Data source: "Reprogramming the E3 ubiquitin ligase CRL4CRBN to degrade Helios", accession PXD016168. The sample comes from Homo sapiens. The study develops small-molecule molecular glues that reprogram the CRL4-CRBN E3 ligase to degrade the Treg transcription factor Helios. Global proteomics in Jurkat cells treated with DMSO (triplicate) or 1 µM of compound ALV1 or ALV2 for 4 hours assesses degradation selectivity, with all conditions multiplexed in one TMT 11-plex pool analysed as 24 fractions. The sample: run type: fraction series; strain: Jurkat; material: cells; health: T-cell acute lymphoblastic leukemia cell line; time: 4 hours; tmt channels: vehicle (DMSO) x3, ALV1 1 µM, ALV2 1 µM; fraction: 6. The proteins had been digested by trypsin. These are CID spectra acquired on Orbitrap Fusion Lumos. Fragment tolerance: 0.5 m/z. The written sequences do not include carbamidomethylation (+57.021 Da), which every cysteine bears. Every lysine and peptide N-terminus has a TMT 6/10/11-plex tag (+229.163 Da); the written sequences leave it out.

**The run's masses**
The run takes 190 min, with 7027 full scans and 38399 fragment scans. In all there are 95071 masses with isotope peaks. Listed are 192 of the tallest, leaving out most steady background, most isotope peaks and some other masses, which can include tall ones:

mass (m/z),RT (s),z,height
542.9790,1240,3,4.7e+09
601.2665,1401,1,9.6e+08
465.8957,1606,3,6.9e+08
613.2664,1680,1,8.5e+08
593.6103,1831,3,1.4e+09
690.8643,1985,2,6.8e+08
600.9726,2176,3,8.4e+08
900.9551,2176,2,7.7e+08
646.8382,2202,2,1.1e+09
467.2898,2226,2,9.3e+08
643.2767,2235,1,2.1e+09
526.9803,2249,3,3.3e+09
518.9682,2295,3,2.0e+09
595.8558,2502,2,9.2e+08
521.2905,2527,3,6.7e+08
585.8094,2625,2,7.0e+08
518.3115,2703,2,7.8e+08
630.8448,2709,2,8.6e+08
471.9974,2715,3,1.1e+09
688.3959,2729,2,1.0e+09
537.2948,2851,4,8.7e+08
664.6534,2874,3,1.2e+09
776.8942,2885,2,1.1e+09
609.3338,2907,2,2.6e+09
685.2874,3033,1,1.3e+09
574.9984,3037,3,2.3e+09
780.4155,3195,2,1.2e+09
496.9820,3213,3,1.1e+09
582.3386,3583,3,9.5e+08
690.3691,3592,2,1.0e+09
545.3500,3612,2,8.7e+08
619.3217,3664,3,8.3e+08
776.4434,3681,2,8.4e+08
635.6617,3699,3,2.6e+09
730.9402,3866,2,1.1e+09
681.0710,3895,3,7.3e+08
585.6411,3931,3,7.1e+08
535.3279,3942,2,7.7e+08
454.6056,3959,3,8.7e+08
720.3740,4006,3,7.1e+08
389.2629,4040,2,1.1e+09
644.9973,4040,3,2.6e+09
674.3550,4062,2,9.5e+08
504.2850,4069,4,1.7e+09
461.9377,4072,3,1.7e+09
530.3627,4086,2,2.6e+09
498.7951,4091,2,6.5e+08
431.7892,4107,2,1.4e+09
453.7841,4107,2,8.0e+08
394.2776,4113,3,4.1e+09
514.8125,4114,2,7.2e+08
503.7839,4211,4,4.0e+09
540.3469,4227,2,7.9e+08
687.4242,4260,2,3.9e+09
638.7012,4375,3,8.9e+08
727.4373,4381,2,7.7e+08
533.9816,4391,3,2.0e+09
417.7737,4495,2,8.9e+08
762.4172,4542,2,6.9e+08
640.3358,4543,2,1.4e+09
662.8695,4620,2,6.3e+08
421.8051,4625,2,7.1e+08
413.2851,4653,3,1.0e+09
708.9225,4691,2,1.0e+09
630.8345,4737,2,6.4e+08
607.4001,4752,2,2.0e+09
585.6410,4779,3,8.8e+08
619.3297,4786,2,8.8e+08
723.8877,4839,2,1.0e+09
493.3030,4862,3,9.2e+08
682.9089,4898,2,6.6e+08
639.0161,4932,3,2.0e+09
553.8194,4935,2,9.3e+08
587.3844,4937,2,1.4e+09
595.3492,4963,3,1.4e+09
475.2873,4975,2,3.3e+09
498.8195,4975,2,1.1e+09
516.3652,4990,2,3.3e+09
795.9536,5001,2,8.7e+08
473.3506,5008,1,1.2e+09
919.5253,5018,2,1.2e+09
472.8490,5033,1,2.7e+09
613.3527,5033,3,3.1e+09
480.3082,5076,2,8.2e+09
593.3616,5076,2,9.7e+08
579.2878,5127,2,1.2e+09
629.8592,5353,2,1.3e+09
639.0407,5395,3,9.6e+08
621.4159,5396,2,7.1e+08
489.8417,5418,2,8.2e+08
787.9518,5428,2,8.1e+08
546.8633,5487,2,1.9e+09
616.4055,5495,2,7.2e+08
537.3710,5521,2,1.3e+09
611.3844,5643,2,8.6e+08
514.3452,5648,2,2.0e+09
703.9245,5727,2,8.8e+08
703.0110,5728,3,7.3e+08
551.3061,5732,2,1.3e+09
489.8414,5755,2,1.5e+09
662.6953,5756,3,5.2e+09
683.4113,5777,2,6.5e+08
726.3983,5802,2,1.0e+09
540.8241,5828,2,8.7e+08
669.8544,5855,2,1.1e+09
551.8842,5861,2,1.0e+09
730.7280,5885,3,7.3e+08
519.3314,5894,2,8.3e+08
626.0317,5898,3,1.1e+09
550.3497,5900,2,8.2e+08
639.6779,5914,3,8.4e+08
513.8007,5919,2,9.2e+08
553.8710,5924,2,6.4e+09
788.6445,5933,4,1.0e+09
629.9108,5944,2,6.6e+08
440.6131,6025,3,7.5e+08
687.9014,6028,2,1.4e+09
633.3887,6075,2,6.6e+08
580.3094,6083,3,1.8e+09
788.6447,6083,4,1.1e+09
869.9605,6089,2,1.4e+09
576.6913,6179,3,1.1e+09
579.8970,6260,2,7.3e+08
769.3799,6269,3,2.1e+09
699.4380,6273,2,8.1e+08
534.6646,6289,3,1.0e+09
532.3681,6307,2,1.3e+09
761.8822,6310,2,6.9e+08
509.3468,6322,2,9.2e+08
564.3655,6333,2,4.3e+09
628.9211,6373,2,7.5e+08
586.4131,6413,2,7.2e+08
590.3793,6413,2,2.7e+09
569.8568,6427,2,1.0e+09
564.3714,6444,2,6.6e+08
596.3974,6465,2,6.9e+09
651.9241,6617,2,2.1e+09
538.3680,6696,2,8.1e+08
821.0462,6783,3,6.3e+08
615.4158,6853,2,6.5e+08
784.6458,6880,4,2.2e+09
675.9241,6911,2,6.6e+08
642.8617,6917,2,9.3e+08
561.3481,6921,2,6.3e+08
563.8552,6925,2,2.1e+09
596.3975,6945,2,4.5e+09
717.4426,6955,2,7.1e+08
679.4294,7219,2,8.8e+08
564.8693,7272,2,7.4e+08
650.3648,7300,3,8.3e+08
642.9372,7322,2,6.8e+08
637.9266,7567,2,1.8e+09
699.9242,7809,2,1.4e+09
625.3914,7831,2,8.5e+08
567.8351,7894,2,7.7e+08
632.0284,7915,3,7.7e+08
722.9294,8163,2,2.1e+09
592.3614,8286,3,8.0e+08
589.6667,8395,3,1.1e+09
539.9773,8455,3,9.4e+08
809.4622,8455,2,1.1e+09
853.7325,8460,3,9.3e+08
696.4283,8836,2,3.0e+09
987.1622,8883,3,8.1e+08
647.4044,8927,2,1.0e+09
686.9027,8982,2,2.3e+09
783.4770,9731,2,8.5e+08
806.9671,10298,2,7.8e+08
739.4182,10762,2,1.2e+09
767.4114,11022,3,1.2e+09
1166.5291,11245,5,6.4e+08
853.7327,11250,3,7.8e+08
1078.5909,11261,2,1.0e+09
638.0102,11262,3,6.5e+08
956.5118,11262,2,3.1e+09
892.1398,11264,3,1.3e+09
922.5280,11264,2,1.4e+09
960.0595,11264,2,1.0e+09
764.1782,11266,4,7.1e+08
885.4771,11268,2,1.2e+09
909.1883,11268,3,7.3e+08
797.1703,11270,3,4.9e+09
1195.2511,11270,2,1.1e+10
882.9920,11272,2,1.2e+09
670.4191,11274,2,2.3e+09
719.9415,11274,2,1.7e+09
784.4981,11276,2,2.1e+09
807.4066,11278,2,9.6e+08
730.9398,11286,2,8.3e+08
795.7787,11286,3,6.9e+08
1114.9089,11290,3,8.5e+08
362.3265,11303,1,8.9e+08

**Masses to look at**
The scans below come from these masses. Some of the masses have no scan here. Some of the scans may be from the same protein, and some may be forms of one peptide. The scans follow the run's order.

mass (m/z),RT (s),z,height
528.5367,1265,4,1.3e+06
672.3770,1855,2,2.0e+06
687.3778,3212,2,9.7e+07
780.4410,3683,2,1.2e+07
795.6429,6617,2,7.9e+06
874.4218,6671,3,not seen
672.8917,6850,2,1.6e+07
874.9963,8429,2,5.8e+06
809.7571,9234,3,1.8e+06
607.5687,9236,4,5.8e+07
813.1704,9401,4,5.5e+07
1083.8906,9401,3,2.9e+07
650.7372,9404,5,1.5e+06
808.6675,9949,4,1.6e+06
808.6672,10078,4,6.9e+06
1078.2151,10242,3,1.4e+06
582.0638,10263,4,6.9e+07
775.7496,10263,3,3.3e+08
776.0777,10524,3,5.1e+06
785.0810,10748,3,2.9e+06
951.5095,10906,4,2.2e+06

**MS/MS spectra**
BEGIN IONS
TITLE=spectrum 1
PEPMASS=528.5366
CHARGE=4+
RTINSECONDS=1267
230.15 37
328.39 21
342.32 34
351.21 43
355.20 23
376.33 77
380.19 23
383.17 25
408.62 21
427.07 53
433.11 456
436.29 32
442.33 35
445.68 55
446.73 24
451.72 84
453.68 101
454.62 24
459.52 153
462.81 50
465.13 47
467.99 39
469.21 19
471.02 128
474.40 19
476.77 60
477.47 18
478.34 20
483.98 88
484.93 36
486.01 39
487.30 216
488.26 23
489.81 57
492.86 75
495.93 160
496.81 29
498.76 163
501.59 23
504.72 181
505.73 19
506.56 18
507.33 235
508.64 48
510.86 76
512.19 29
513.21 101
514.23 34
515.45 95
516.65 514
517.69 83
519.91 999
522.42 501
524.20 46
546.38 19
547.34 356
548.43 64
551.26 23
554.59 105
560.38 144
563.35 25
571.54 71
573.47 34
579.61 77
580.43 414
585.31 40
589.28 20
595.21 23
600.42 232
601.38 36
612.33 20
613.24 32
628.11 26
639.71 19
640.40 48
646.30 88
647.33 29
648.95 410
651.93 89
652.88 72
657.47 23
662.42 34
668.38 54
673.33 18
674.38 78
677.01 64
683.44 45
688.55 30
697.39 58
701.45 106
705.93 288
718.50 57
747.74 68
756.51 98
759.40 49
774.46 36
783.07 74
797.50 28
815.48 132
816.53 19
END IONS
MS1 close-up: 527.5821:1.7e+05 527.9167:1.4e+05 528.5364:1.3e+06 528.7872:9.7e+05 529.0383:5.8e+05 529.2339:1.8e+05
Matches: {"VSALTNHDREPDNGK": "99%"}
From: Fibrosin-1-like protein (FBRSL1, Q9HCM7)
Identified fragments:
* 376.33 = y1
* 433.11 = y9+++ or y2
* 451.72 = b10+++
* 471.02 = y10+++
* 483.98 = b11+++
* 487.30 = b3
* 488.26 = b3 M+1
* 504.72 = y11+++
* 522.42 = b12+++
* 547.34 = y3
* 548.43 = y3 M+1
* 580.43 = y8++
* 600.42 = b4
* 601.38 = b4 M+1
* 648.95 = y9++
* 662.42 = y4
* 683.44 = b5-H2O
* 701.45 = b5
* 705.93 = y10++
* 756.51 = y11++
* 759.40 = y5
* 797.50 = b6-H2O
* 815.48 = b6
* 816.53 = b6 M+1

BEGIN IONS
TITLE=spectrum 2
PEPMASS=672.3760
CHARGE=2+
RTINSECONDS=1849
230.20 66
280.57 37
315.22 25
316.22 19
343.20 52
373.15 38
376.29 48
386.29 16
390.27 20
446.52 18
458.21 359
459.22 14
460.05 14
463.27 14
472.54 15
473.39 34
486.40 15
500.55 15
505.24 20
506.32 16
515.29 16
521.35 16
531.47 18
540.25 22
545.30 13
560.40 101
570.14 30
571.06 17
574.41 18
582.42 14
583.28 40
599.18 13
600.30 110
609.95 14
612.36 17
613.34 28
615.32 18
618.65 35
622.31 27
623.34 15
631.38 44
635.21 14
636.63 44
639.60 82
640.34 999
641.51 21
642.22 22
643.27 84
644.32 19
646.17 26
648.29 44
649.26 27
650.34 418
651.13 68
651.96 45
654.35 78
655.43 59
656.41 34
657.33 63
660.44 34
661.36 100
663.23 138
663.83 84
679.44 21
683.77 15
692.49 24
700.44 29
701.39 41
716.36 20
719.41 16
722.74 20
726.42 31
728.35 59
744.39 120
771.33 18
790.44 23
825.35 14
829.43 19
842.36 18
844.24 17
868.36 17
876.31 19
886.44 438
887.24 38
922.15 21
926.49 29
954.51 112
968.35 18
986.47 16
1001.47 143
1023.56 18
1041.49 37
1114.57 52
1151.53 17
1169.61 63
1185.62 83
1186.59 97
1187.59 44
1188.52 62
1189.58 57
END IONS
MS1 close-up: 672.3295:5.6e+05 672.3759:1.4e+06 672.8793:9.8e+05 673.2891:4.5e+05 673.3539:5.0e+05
Matches: {"LDGQTPISQR": "99%"}
From: DNA repair and recombination protein RAD54B (RAD54B, Q9Y620)
Identified fragments:
* 315.22 = a1
* 343.20 = b1
* 373.15 = y3-NH3
* 458.21 = b2
* 459.22 = b2 M+1
* 583.28 = y5-NH3
* 600.30 = y5
* 643.27 = b4
* 644.32 = b4 M+1
* 663.23 = p-H2O++
* 701.39 = y6
* 726.42 = b5-H2O
* 744.39 = b5
* 886.44 = y8
* 887.24 = y8 M+1
* 926.49 = a7
* 954.51 = b7
* 1001.47 = y9
* 1041.49 = b8
* 1169.61 = b9

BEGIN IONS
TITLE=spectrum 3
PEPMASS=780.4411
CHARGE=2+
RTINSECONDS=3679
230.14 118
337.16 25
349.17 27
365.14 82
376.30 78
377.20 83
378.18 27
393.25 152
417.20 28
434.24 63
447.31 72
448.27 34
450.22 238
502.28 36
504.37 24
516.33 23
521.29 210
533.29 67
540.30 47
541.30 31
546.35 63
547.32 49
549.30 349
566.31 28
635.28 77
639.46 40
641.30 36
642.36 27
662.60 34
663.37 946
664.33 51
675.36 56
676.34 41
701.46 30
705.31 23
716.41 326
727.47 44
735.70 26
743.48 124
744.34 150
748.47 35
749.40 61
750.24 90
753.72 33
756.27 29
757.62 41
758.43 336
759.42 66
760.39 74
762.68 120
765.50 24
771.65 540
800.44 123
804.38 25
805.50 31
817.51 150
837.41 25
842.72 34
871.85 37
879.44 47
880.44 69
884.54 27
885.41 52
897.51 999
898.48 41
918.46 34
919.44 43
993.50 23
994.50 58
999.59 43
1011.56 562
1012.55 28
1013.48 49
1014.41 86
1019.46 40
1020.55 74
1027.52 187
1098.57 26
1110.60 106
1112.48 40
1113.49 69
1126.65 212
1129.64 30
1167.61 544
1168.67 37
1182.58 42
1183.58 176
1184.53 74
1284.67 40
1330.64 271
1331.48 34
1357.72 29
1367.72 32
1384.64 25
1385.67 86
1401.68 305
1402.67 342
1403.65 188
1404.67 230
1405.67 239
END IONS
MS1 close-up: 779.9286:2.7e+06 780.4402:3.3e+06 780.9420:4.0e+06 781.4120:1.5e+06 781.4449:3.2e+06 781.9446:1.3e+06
Matches: {"YGVNPGPIVGTTR": "99%"}
From: Lamina-associated polypeptide 2, isoform alpha (TMPO, P42166)
Identified fragments:
* 365.14 = a1
* 377.20 = y3
* 378.18 = y3 M+1
* 393.25 = b1
* 417.20 = y4-NH3
* 434.24 = y4
* 450.22 = b2
* 516.33 = y5-NH3
* 521.29 = a3
* 533.29 = y5
* 549.30 = b3
* 635.28 = a4
* 663.37 = b4
* 664.33 = b4 M+1
* 743.48 = y7
* 760.39 = b5
* 771.65 = p-H2O++
* 800.44 = y8
* 817.51 = b6
* 879.44 = y9-H2O
* 880.44 = y9-NH3
* 897.51 = y9
* 898.48 = y9 M+1
* 993.50 = y10-H2O
* 994.50 = y10-NH3
* 999.59 = a8
* 1011.56 = y10
* 1012.55 = y10 M+1
* 1027.52 = b8
* 1110.60 = y11
* 1126.65 = b9
* 1167.61 = y12
* 1168.67 = y12 M+1
* 1183.58 = b10
* 1184.53 = b10 M+1
* 1284.67 = b11
* 1357.72 = a12
* 1367.72 = b12-H2O
* 1385.67 = b12

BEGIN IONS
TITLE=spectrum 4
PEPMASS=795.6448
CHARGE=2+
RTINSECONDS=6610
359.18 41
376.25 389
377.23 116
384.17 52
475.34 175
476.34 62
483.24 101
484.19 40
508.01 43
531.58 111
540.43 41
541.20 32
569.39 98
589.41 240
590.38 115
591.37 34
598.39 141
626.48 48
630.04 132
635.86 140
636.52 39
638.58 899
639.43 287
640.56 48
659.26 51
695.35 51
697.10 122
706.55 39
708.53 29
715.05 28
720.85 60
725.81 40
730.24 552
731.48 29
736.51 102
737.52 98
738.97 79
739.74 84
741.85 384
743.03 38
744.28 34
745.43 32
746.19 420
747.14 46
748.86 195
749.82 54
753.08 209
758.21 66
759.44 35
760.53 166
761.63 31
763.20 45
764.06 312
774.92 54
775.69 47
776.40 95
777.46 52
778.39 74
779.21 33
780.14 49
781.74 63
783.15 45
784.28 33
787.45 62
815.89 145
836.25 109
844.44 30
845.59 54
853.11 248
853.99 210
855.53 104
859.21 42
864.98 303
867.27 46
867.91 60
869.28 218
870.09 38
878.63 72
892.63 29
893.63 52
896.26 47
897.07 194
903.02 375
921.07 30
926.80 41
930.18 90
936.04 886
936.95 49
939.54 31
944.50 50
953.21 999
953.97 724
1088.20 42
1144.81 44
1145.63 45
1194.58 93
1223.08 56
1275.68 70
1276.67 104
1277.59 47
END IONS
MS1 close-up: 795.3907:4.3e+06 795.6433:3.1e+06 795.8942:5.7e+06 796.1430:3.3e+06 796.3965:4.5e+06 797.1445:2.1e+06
Matches: unidentified

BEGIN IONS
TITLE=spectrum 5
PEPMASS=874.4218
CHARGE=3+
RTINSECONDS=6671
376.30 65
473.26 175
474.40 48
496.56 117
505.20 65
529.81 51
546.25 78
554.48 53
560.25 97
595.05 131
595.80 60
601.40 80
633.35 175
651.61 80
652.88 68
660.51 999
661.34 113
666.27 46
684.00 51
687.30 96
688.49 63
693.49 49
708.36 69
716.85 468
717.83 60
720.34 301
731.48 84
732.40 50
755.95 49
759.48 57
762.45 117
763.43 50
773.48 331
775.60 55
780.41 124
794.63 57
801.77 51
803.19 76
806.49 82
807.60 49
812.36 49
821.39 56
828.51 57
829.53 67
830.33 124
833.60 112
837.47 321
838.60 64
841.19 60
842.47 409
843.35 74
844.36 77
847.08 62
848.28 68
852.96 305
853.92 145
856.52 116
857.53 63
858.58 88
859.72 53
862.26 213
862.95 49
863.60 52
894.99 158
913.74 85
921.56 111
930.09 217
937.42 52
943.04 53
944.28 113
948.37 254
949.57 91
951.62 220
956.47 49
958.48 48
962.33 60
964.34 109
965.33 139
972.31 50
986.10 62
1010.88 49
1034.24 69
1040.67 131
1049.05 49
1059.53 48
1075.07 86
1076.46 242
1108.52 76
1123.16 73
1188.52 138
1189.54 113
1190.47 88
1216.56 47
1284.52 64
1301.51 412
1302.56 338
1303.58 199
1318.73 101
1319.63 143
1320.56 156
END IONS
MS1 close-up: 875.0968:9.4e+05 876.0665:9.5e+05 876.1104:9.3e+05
Matches: {"ESEGVVNDELPNCWECPK via the M+1 peak": "99%"}
From: Lysine-specific demethylase 2B (KDM2B, Q8NHM5)
Identified fragments:
* 376.30 = y1
* 473.26 = y2
* 474.40 = y2 M+1
* 595.05 = b9++
* 633.35 = y3
* 660.51 = y8++
* 716.85 = y9++
* 731.48 = b5
* 732.40 = b5 M+1
* 762.45 = y4
* 763.43 = y4 M+1
* 812.36 = b6-H2O
* 930.09 = b14++
* 948.37 = y5
* 1059.53 = b8
* 1108.52 = y6
* 1188.52 = b9
* 1189.54 = b9 M+1
* 1301.51 = b10
* 1302.56 = b10 M+1
* 1319.63 = y8

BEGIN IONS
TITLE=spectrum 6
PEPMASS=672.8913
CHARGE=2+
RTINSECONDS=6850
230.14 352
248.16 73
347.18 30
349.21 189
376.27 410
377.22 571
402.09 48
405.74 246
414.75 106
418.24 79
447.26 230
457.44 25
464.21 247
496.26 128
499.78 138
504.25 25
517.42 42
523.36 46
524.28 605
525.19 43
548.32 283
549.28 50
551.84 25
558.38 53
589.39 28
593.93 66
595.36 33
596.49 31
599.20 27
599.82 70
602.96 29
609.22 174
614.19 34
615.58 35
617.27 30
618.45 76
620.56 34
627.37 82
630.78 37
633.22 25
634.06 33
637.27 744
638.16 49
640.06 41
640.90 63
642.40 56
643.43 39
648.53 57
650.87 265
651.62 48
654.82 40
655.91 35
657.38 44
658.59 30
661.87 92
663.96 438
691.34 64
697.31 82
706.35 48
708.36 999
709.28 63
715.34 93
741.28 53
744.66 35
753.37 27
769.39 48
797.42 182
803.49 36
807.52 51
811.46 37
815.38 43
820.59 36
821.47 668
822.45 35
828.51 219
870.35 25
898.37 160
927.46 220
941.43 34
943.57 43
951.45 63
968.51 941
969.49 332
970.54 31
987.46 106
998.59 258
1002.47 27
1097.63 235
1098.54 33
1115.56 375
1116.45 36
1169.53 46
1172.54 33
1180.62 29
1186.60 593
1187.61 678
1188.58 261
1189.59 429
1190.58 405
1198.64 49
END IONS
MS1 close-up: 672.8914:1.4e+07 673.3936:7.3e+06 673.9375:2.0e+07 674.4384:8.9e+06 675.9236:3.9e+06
Matches: {"FFICTAK": "99%"}
From: Peptidyl-prolyl cis-trans isomerase A (PPIA, P62937) (or a close relative)
Identified fragments:
* 349.21 = a1
* 376.27 = y1
* 377.22 = b1
* 447.26 = y2
* 496.26 = a2
* 524.28 = b2
* 525.19 = b2 M+1
* 548.32 = y3
* 549.28 = y3 M+1
* 609.22 = a3
* 637.27 = b3
* 638.16 = b3 M+1
* 663.96 = p-H2O++
* 691.34 = y4-NH3
* 708.36 = y4
* 709.28 = y4 M+1
* 769.39 = a4
* 797.42 = b4
* 803.49 = y5-H2O
* 821.47 = y5
* 822.45 = y5 M+1
* 898.37 = b5
* 968.51 = y6

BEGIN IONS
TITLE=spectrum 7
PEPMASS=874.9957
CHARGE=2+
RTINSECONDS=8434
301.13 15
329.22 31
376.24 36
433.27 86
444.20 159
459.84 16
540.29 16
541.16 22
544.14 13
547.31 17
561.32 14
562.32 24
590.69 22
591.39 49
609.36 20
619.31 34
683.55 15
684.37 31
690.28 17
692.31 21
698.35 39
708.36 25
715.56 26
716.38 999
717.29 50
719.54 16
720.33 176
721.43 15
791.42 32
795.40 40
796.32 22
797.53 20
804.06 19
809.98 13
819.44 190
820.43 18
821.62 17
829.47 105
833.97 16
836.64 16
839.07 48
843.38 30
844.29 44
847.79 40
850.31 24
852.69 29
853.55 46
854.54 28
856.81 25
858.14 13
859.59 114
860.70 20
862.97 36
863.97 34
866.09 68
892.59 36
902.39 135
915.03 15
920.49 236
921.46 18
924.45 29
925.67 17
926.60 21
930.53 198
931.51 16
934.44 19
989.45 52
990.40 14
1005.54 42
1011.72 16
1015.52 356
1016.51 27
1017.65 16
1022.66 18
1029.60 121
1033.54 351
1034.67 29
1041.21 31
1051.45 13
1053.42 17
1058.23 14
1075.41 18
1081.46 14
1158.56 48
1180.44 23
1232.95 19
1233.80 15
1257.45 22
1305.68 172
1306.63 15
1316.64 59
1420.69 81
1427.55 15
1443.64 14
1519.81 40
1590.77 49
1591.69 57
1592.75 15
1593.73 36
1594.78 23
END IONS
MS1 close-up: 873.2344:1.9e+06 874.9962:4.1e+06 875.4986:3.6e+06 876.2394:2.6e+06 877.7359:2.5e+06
Matches: {"VDFEVTIPGEGK": "99%"}
From: Protein argonaute-1 (AGO1, Q9UL18)
Identified fragments:
* 329.22 = b1
* 376.24 = y1
* 433.27 = y2
* 444.20 = b2
* 562.32 = y3
* 591.39 = b3
* 619.31 = y4
* 692.31 = a4
* 698.35 = y5-H2O
* 716.38 = y5
* 717.29 = y5 M+1
* 720.33 = b4
* 721.43 = b4 M+1
* 791.42 = a5
* 819.44 = b5
* 820.43 = b5 M+1
* 829.47 = y6
* 866.09 = p-H2O++
* 902.39 = b6-H2O
* 920.49 = b6
* 921.46 = b6 M+1
* 930.53 = y7
* 931.51 = y7 M+1
* 1005.54 = a7
* 1015.52 = b7-H2O
* 1016.51 = b7-H2O M+1
* 1029.60 = y8
* 1033.54 = b7
* 1034.67 = b7 M+1
* 1158.56 = y9
* 1305.68 = y10
* 1306.63 = y10 M+1
* 1316.64 = b10
* 1420.69 = y11

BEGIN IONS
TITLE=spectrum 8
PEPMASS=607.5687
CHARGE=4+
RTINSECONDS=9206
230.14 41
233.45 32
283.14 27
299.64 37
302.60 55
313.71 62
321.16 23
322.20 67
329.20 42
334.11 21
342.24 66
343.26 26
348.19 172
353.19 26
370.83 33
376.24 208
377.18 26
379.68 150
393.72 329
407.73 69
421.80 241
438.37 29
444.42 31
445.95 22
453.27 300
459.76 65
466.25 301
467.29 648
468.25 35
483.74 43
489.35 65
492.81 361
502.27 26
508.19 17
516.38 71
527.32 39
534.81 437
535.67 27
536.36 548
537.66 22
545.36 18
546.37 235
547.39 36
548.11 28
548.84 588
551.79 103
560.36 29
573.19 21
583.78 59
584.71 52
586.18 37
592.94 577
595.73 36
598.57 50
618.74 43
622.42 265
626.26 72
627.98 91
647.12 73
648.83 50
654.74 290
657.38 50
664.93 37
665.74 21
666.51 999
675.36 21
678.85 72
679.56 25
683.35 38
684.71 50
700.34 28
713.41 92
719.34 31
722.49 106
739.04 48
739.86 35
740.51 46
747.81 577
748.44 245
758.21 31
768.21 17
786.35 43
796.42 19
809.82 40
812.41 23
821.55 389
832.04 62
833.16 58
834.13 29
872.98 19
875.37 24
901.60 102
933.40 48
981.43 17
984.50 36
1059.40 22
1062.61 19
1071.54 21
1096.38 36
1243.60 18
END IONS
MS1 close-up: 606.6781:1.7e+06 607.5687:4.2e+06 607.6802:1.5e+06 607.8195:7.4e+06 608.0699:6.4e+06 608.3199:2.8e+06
Matches: {"VHCCFYFISPFGHGLK": "99%"}
From: Septin-2 (SEPTIN2, Q15019)
Identified fragments:
* 329.20 = b1
* 376.24 = y1
* 377.18 = y1 M+1
* 393.72 = b4++
* 438.37 = a2
* 466.25 = b2
* 467.29 = b5++
* 489.35 = y2
* 492.81 = y7++
* 536.36 = y8++
* 546.37 = y3
* 547.39 = y3 M+1
* 548.84 = b6++
* 592.94 = y9++
* 622.42 = b7++
* 626.26 = b3
* 627.98 = b13+++
* 654.74 = y14+++
* 666.51 = y10++
* 683.35 = y4
* 713.41 = b9-H2O++
* 722.49 = b9++ or y5-H2O
* 740.51 = y5
* 747.81 = y11++
* 786.35 = b4
* 821.55 = y12++
* 901.60 = y13++
* 933.40 = b5
* 984.50 = y7
* 1071.54 = y8
* 1096.38 = b6
* 1243.60 = b7

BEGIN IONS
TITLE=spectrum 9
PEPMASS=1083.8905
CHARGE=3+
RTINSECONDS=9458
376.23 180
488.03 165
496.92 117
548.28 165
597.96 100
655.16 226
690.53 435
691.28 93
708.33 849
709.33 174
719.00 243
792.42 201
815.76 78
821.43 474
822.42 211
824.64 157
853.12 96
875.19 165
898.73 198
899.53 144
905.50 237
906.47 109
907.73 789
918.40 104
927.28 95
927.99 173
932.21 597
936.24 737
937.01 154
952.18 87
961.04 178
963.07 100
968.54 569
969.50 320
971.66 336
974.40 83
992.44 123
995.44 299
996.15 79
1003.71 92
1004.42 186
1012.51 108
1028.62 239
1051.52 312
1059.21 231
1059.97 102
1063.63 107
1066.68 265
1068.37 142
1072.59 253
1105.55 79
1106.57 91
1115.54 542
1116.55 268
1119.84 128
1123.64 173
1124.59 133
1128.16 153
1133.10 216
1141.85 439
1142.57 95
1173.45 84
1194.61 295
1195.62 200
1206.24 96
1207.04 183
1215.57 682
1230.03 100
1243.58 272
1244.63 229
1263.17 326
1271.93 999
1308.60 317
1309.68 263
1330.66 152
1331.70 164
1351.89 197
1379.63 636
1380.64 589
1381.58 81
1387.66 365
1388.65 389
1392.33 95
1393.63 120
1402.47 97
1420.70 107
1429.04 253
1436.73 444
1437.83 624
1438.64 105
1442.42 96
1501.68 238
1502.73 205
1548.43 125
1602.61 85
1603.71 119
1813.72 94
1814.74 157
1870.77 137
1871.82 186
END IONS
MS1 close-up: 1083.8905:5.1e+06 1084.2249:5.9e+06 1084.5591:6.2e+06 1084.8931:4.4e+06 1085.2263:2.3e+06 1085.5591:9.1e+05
Against scan 6, this peptide measures about 1904.88 Da heavier. Shared peaks include scan 6's y1, y3, y4, y5 and y6.
Matches: {"HTGPGILSMANAGPNTNGSQFFICTAK": "99%"}
From: Peptidyl-prolyl cis-trans isomerase A (PPIA, P62937)
Identified fragments:
* 376.23 = y1
* 496.92 = b8++
* 548.28 = y3
* 597.96 = b10++
* 690.53 = b12++
* 708.33 = y4
* 709.33 = y4 M+1
* 719.00 = b13++
* 792.42 = b6
* 821.43 = y5
* 822.42 = y5 M+1
* 824.64 = b15++
* 875.19 = b16++
* 905.50 = b7
* 906.47 = b7 M+1
* 907.73 = y14++
* 932.21 = b17++
* 936.24 = y15++
* 968.54 = y6
* 969.50 = y6 M+1
* 971.66 = y16++
* 992.44 = b8
* 1004.42 = b19++
* 1028.62 = y17++
* 1105.55 = b9-H2O
* 1115.54 = y7
* 1116.55 = y7 M+1
* 1123.64 = b9
* 1124.59 = b9 M+1
* 1141.85 = b21++
* 1194.61 = b10
* 1195.62 = b10 M+1
* 1206.24 = b22-H2O++
* 1215.57 = b22++
* 1230.03 = y21++
* 1243.58 = y8
* 1244.63 = y8 M+1
* 1271.93 = b23++
* 1308.60 = b11
* 1309.68 = b11 M+1
* 1330.66 = y9
* 1351.89 = b24++
* 1379.63 = b12
* 1380.64 = b12 M+1
* 1387.66 = y10
* 1388.65 = y10 M+1
* 1402.47 = b25++
* 1436.73 = b13
* 1437.83 = b26++
* 1442.42 = y26++
* 1501.68 = y11
* 1502.73 = y11 M+1
* 1813.72 = y14
* 1870.77 = y15
* 1871.82 = y15 M+1

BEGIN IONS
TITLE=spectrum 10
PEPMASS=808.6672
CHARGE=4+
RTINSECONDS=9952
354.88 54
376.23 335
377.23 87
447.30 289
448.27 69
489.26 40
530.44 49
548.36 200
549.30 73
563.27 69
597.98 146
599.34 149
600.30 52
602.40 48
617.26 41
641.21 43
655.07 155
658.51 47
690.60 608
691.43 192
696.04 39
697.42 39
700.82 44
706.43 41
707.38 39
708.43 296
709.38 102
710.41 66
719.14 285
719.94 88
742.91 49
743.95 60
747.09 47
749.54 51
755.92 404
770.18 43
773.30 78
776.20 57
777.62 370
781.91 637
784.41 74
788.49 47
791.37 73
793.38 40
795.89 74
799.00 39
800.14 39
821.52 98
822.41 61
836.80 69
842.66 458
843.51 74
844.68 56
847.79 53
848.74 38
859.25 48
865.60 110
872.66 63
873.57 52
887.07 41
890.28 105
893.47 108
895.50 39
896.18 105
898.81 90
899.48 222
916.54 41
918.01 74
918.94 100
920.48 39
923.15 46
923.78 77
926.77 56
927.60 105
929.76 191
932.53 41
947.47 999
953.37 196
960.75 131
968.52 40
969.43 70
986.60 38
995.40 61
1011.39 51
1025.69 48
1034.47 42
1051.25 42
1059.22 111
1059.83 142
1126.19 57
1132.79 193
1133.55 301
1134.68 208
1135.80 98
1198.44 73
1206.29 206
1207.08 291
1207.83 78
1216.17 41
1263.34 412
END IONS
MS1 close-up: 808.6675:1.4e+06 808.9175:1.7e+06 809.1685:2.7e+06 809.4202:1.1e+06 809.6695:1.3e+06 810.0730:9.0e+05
Compared with scan 9, this peptide measures about 18.01 Da lighter. The peaks in common include that scan's b10++, b12++, b13++, y1, y3, y4, y5 and y6. Moved by the same mass, divided by the ion's charge: scan 9's b21++ to 1132.79, b22++ to 1206.29, y14++ to 898.81.
Matches: {"HTGPGILSMANAGPNT[-18.0106]NGSQFFICTAK": "50%", "HTGPGILSMANAGPNTNGS[-18.0106]QFFICTAK": "30%", "something else": "20%"}
From: Peptidyl-prolyl cis-trans isomerase A (PPIA, P62937)
Identified fragments for the first candidate:
* 376.23 = y1
* 377.23 = y1 M+1
* 447.30 = y2
* 448.27 = y2 M+1
* 548.36 = y3
* 549.30 = y3 M+1
* 597.98 = b10++
* 655.07 = b11++
* 690.60 = b12++
* 708.43 = y4
* 709.38 = y4 M+1
* 719.14 = b13++
* 821.52 = y5
* 822.41 = y5 M+1
* 898.81 = y14++
* 968.52 = y6
* 1059.22 = b20++
* 1132.79 = b21++
* 1206.29 = b22++

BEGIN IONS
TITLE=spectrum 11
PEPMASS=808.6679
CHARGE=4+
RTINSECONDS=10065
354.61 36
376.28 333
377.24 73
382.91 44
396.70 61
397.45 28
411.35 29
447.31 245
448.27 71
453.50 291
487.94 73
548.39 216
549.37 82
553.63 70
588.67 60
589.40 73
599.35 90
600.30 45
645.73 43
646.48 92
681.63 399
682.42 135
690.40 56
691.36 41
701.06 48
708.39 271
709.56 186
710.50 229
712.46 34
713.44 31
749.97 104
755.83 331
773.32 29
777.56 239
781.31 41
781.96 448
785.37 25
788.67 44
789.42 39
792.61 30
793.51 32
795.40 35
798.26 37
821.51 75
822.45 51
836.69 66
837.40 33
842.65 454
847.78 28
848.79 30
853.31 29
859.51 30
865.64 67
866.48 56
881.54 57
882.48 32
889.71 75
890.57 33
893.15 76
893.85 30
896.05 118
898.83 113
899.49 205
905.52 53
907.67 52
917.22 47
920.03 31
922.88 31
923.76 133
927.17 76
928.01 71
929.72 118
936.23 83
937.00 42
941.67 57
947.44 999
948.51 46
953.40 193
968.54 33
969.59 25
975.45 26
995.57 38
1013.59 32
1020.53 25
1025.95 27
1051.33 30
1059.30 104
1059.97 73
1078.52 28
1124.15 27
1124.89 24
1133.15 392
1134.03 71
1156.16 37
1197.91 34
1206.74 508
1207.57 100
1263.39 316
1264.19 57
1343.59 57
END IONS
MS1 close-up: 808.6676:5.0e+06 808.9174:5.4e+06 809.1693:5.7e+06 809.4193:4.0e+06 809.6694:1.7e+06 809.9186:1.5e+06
Against scan 9, the neutral mass is about 18.01 Da lighter. Recurring here: that scan's b7, y1, y3, y4, y5, y6 and y15++. Shifted by that mass, divided by the ion's charge: scan 9's b12++ to 681.63.
Matches: {"HTGPGILS[-18.0106]MANAGPNTNGSQFFICTAK": "85%", "something else": "15%"}
From: Peptidyl-prolyl cis-trans isomerase A (PPIA, P62937)
Identified fragments:
* 376.28 = y1
* 377.24 = y1 M+1
* 447.31 = y2
* 448.27 = y2 M+1
* 453.50 = b7++
* 548.39 = y3
* 549.37 = y3 M+1
* 681.63 = b12++
* 690.40 = y4-H2O
* 708.39 = y4
* 821.51 = y5
* 822.45 = y5 M+1
* 905.52 = b7
* 936.23 = y15++
* 968.54 = y6
* 969.59 = y6 M+1
* 1059.30 = b20++

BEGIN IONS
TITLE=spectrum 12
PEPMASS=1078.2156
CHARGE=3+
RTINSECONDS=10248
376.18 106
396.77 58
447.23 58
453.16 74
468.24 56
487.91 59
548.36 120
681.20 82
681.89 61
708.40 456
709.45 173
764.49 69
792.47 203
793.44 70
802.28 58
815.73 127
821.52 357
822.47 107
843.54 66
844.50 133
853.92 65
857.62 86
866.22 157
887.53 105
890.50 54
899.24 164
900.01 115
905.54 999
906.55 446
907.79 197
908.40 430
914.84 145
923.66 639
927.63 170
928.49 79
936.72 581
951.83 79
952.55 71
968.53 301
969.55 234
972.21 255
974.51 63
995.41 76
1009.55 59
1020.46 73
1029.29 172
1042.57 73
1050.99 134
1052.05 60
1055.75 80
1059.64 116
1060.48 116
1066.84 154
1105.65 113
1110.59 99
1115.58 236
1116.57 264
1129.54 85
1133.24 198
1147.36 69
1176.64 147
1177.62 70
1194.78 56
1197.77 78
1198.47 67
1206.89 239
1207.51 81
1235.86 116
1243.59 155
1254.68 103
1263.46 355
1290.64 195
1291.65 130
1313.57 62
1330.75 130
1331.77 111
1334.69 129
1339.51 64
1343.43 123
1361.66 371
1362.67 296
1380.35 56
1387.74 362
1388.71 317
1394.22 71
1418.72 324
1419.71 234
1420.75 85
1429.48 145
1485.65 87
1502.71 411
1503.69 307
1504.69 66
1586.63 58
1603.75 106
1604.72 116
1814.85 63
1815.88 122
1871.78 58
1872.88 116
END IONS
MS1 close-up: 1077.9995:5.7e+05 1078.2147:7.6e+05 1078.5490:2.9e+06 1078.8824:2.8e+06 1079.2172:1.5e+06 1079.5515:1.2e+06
Matches: {"HTGPGILSMANAGPN[-17.0265]TNGSQFFICTAK": "40%", "HTGPGILSMAN[-17.0265]AGPNTNGSQFFICTAK": "30%", "something else": "30%"}
From: Peptidyl-prolyl cis-trans isomerase A (PPIA, P62937), if the peptide is right
Identified fragments for the first candidate:
* 376.18 = y1
* 396.77 = b6++
* 447.23 = y2
* 468.24 = b2
* 548.36 = y3
* 708.40 = y4
* 709.45 = y4 M+1
* 764.49 = a6
* 792.47 = b6
* 793.44 = b6 M+1
* 821.52 = y5
* 822.47 = y5 M+1
* 857.62 = b16-H2O++
* 887.53 = b7-H2O
* 899.24 = y14++
* 905.54 = b7
* 906.55 = b7 M+1
* 923.66 = b17++
* 927.63 = y15++
* 951.83 = b18++
* 968.53 = y6
* 969.55 = y6 M+1
* 974.51 = b8-H2O
* 995.41 = b19++
* 1020.46 = y17++
* 1050.99 = b20-NH3++ or b20-H2O++
* 1055.75 = y18++
* 1059.64 = b20++
* 1105.65 = b9-H2O
* 1115.58 = y7
* 1133.24 = b21++
* 1176.64 = b10-H2O
* 1177.62 = b10-H2O M+1
* 1194.78 = b10
* 1197.77 = b22-H2O++
* 1206.89 = b22++
* 1243.59 = y8
* 1263.46 = b23++
* 1290.64 = b11-H2O
* 1330.75 = y9
* 1331.77 = y9 M+1
* 1343.43 = b24++
* 1361.66 = b12-H2O
* 1387.74 = y10
* 1388.71 = y10 M+1
* 1418.72 = b13-H2O
* 1419.71 = b13-H2O M+1
* 1429.48 = b26++

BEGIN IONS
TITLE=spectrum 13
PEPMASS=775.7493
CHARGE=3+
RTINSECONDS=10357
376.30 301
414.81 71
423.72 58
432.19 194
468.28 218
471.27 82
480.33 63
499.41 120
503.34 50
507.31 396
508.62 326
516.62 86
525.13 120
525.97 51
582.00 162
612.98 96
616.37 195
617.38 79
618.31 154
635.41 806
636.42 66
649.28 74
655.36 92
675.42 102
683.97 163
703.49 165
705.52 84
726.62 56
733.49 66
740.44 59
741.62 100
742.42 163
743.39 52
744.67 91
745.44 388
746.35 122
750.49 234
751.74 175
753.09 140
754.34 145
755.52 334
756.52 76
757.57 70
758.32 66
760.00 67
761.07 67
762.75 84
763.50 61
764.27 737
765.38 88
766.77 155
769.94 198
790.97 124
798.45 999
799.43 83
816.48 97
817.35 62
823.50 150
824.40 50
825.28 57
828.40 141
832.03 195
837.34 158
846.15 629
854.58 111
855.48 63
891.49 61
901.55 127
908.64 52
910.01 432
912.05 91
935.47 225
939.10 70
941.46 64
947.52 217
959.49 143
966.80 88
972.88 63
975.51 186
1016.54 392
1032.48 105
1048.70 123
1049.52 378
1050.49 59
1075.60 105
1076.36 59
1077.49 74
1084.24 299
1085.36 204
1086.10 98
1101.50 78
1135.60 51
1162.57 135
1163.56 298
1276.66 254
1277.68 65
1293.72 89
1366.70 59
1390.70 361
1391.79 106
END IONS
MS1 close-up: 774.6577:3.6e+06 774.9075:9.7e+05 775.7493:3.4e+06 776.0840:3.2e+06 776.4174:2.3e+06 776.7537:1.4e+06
Matches: {"SDALETLGFLNHYQMK": "99%"}
From: Heterogeneous nuclear ribonucleoprotein L (HNRNPL, P14866)
Identified fragments:
* 376.30 = y1
* 432.19 = b2
* 468.28 = y5++
* 503.34 = b3
* 507.31 = y2
* 508.62 = b8++
* 616.37 = b4
* 618.31 = y3-NH3
* 635.41 = y3
* 636.42 = y3 M+1
* 655.36 = y8++
* 683.97 = y9++
* 740.44 = y10++
* 745.44 = b5
* 746.35 = b5 M+1
* 755.52 = b12-H2O++
* 764.27 = b12++
* 769.94 = p-H2O+++
* 790.97 = y11++
* 798.45 = y4
* 799.43 = y4 M+1
* 828.40 = b6-H2O
* 846.15 = b13++
* 910.01 = b14++
* 912.05 = y13++
* 935.47 = y5
* 941.46 = b7-H2O
* 947.52 = y14++
* 959.49 = b7
* 975.51 = b15++
* 1016.54 = b8
* 1032.48 = y6-NH3
* 1049.52 = y6
* 1050.49 = y6 M+1
* 1162.57 = y7
* 1163.56 = b9
* 1276.66 = b10
* 1277.68 = b10 M+1
* 1366.70 = y9
* 1390.70 = b11
* 1391.79 = b11 M+1

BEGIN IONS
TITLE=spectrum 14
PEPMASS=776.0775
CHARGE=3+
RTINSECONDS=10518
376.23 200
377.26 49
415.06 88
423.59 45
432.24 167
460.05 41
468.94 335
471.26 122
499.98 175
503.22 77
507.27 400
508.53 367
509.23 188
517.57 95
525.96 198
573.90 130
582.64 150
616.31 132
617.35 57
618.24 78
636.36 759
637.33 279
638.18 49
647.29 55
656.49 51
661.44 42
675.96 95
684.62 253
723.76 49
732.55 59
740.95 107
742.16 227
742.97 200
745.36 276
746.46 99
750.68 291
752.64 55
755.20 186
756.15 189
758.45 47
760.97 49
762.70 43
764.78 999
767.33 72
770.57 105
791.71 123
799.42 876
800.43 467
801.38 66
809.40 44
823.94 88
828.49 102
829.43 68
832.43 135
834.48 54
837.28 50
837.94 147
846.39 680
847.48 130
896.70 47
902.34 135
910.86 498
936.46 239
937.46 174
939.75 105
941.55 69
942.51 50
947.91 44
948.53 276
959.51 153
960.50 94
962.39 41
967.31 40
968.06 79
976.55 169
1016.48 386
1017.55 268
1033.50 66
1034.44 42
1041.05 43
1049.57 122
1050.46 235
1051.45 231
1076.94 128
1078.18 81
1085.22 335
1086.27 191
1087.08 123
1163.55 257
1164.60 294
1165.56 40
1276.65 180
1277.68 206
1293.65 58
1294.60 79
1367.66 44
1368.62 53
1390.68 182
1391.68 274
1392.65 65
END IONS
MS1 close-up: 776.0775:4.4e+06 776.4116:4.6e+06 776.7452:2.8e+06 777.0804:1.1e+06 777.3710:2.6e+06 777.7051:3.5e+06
Relative to scan 13, the neutral mass is about 0.98 Da heavier. The peaks in common include scan 13's b7, b8, b8++, b10, b11, y1, y2 and y14++.
Matches: {"SDALETLGFLNHYQ[+0.9840]MK": "99%"}
From: Heterogeneous nuclear ribonucleoprotein L (HNRNPL, P14866)
Identified fragments:
* 376.23 = y1
* 377.26 = y1 M+1
* 432.24 = b2
* 468.94 = y5++
* 503.22 = b3
* 507.27 = y2
* 508.53 = b8++
* 525.96 = y6++
* 616.31 = b4
* 617.35 = b4 M+1
* 636.36 = y3
* 637.33 = y3 M+1
* 684.62 = y9++
* 740.95 = y10++
* 745.36 = b5
* 746.46 = b5 M+1
* 764.78 = b12++
* 791.71 = y11++
* 799.42 = y4
* 800.43 = y4 M+1
* 846.39 = b6
* 847.48 = b6 M+1
* 910.86 = b14++
* 936.46 = y5
* 937.46 = y5 M+1
* 941.55 = b7-H2O
* 942.51 = b7-H2O M+1
* 947.91 = y14++
* 959.51 = b7
* 960.50 = b7 M+1
* 1016.48 = b8
* 1017.55 = b8 M+1
* 1033.50 = y6-NH3
* 1034.44 = y6-NH3 M+1
* 1050.46 = y6
* 1163.55 = y7 or b9
* 1276.65 = b10
* 1293.65 = y8-NH3
* 1367.66 = y9
* 1390.68 = b11

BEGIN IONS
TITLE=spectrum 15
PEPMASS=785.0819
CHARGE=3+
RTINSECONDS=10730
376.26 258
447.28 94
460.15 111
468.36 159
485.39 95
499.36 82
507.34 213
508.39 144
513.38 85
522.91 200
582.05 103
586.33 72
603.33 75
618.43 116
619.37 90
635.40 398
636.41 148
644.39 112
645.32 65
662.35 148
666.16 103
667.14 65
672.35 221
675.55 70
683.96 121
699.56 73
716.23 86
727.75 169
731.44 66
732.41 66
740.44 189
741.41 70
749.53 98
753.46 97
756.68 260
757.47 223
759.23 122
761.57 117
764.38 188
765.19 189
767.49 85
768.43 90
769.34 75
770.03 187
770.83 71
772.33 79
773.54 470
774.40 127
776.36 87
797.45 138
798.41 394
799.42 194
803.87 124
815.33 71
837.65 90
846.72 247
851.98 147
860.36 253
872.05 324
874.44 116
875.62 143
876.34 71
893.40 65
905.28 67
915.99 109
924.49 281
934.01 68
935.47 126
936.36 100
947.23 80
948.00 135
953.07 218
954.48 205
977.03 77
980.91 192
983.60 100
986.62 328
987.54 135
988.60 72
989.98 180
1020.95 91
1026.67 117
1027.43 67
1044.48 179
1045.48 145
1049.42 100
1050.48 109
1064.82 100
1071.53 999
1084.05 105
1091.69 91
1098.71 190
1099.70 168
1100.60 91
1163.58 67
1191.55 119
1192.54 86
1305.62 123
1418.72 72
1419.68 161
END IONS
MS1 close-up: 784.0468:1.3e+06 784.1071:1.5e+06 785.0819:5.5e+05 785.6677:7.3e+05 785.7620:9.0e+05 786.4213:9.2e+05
Against scan 13, this peptide measures about 28.00 Da heavier. The peaks in common include scan 13's y2, y3, y4, y5, y6, y9++, y10++ and y14++. Moved by the same mass, divided by the ion's charge: that scan's b2 to 460.15, b4 to 644.39, b5 to 773.54, b8 to 1044.48, b8++ to 522.91.
Matches: {"S[+27.9949]DALETLGFLNHYQMK": "85%", "something else": "15%"}
From: Heterogeneous nuclear ribonucleoprotein L (HNRNPL, P14866)
Identified fragments:
* 376.26 = y1
* 460.15 = b2
* 507.34 = y2
* 522.91 = b8++
* 635.40 = y3
* 636.41 = y3 M+1
* 644.39 = b4
* 683.96 = y9++
* 731.44 = y10-H2O++
* 740.44 = y10++
* 773.54 = b5
* 774.40 = b5 M+1
* 798.41 = y4
* 799.42 = y4 M+1
* 874.44 = b6
* 935.47 = y5
* 948.00 = y14++
* 1044.48 = b8
* 1045.48 = b8 M+1
* 1049.42 = y6
* 1191.55 = b9
* 1192.54 = b9 M+1
* 1418.72 = b11

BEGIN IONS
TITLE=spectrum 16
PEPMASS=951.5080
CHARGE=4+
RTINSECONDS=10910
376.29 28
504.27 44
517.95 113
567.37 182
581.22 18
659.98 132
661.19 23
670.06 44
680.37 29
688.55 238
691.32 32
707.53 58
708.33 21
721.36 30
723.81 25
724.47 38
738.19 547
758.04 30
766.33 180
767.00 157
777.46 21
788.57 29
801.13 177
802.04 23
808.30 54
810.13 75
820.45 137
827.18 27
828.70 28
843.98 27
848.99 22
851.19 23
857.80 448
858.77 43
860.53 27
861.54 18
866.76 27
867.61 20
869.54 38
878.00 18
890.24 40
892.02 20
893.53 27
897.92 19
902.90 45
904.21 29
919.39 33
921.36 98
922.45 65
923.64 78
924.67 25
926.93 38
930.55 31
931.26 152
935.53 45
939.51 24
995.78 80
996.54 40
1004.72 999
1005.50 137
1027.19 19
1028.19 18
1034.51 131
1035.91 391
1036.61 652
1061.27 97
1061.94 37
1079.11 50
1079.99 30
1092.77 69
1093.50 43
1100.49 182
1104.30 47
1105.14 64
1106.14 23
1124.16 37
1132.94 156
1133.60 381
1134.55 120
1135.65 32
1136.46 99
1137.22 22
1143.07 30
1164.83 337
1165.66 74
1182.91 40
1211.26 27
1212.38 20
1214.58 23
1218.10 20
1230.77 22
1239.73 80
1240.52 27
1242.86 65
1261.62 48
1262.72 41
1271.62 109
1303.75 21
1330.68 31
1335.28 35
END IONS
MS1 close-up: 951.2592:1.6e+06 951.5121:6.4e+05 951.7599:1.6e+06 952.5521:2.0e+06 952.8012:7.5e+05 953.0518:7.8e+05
Matches: {"DYVNSLLVQGGVGSLPGTSNSM[+15.9949]PPLDVENIQK": "99%"}
From: Lamina-associated polypeptide 2, isoform alpha (TMPO, P42166)
Identified fragments:
* 376.29 = y1
* 504.27 = y2
* 517.95 = b7++
* 567.37 = b8++
* 659.98 = b10++
* 688.55 = b11++
* 721.36 = b4
* 738.19 = b12++
* 766.33 = b13++
* 860.53 = y5
* 861.54 = y5 M+1
* 921.36 = b6
* 922.45 = b6 M+1
* 1034.51 = b7
* 1036.61 = y17++
* 1133.60 = b8
* 1134.55 = b8 M+1
* 1136.46 = y19++
* 1164.83 = y20++
* 1261.62 = b9
* 1262.72 = b9 M+1
* 1271.62 = y23++

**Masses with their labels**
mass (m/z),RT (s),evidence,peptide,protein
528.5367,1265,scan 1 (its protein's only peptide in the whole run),VSALTNHDREPDNGK,FBRSL1 (rests on one peptide)
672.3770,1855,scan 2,LDGQTPISQR,RAD54B
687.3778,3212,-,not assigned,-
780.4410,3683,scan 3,YGVNPGPIVGTTR,TMPO
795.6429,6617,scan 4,not assigned,-
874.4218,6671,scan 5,ESEGVVNDELPNCWECPK via the M+1 peak,KDM2B
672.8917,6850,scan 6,FFICTAK,PPIA (or a close relative)
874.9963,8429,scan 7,VDFEVTIPGEGK,AGO1
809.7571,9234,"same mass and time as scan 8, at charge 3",VHCCFYFISPFGHGLK,SEPTIN2
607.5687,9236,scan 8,VHCCFYFISPFGHGLK,SEPTIN2
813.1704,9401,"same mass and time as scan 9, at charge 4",HTGPGILSMANAGPNTNGSQFFICTAK,PPIA
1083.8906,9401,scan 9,HTGPGILSMANAGPNTNGSQFFICTAK,PPIA
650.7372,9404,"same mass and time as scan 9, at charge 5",HTGPGILSMANAGPNTNGSQFFICTAK,PPIA
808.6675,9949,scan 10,HTGPGILSMANAGPNT[-18.0106]NGSQFFICTAK (site uncertain),PPIA
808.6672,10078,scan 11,HTGPGILS[-18.0106]MANAGPNTNGSQFFICTAK,PPIA
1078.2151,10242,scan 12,HTGPGILSMANAGPN[-17.0265]TNGSQFFICTAK (only a guess),"PPIA, if the peptide is right"
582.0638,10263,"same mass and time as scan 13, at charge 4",SDALETLGFLNHYQMK,HNRNPL
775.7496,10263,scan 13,SDALETLGFLNHYQMK,HNRNPL
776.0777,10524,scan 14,SDALETLGFLNHYQ[+0.9840]MK,HNRNPL
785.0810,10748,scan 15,S[+27.9949]DALETLGFLNHYQMK,HNRNPL
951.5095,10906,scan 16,DYVNSLLVQGGVGSLPGTSNSM[+15.9949]PPLDVENIQK,TMPO

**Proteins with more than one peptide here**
- Scans 3 and 16: 2 peptides of Lamina-associated polypeptide 2, isoform alpha (TMPO, P42166). These scans cover residues 127-139 and 379-410 of its 694 residues.
- Scans 6, 9, 10 and 11: 2 peptides of Peptidyl-prolyl cis-trans isomerase A (PPIA, P62937). These scans cover residues 92-118 of its 165 residues. 1 of the peptides could also come from a close relative. Scan 12 may belong here too.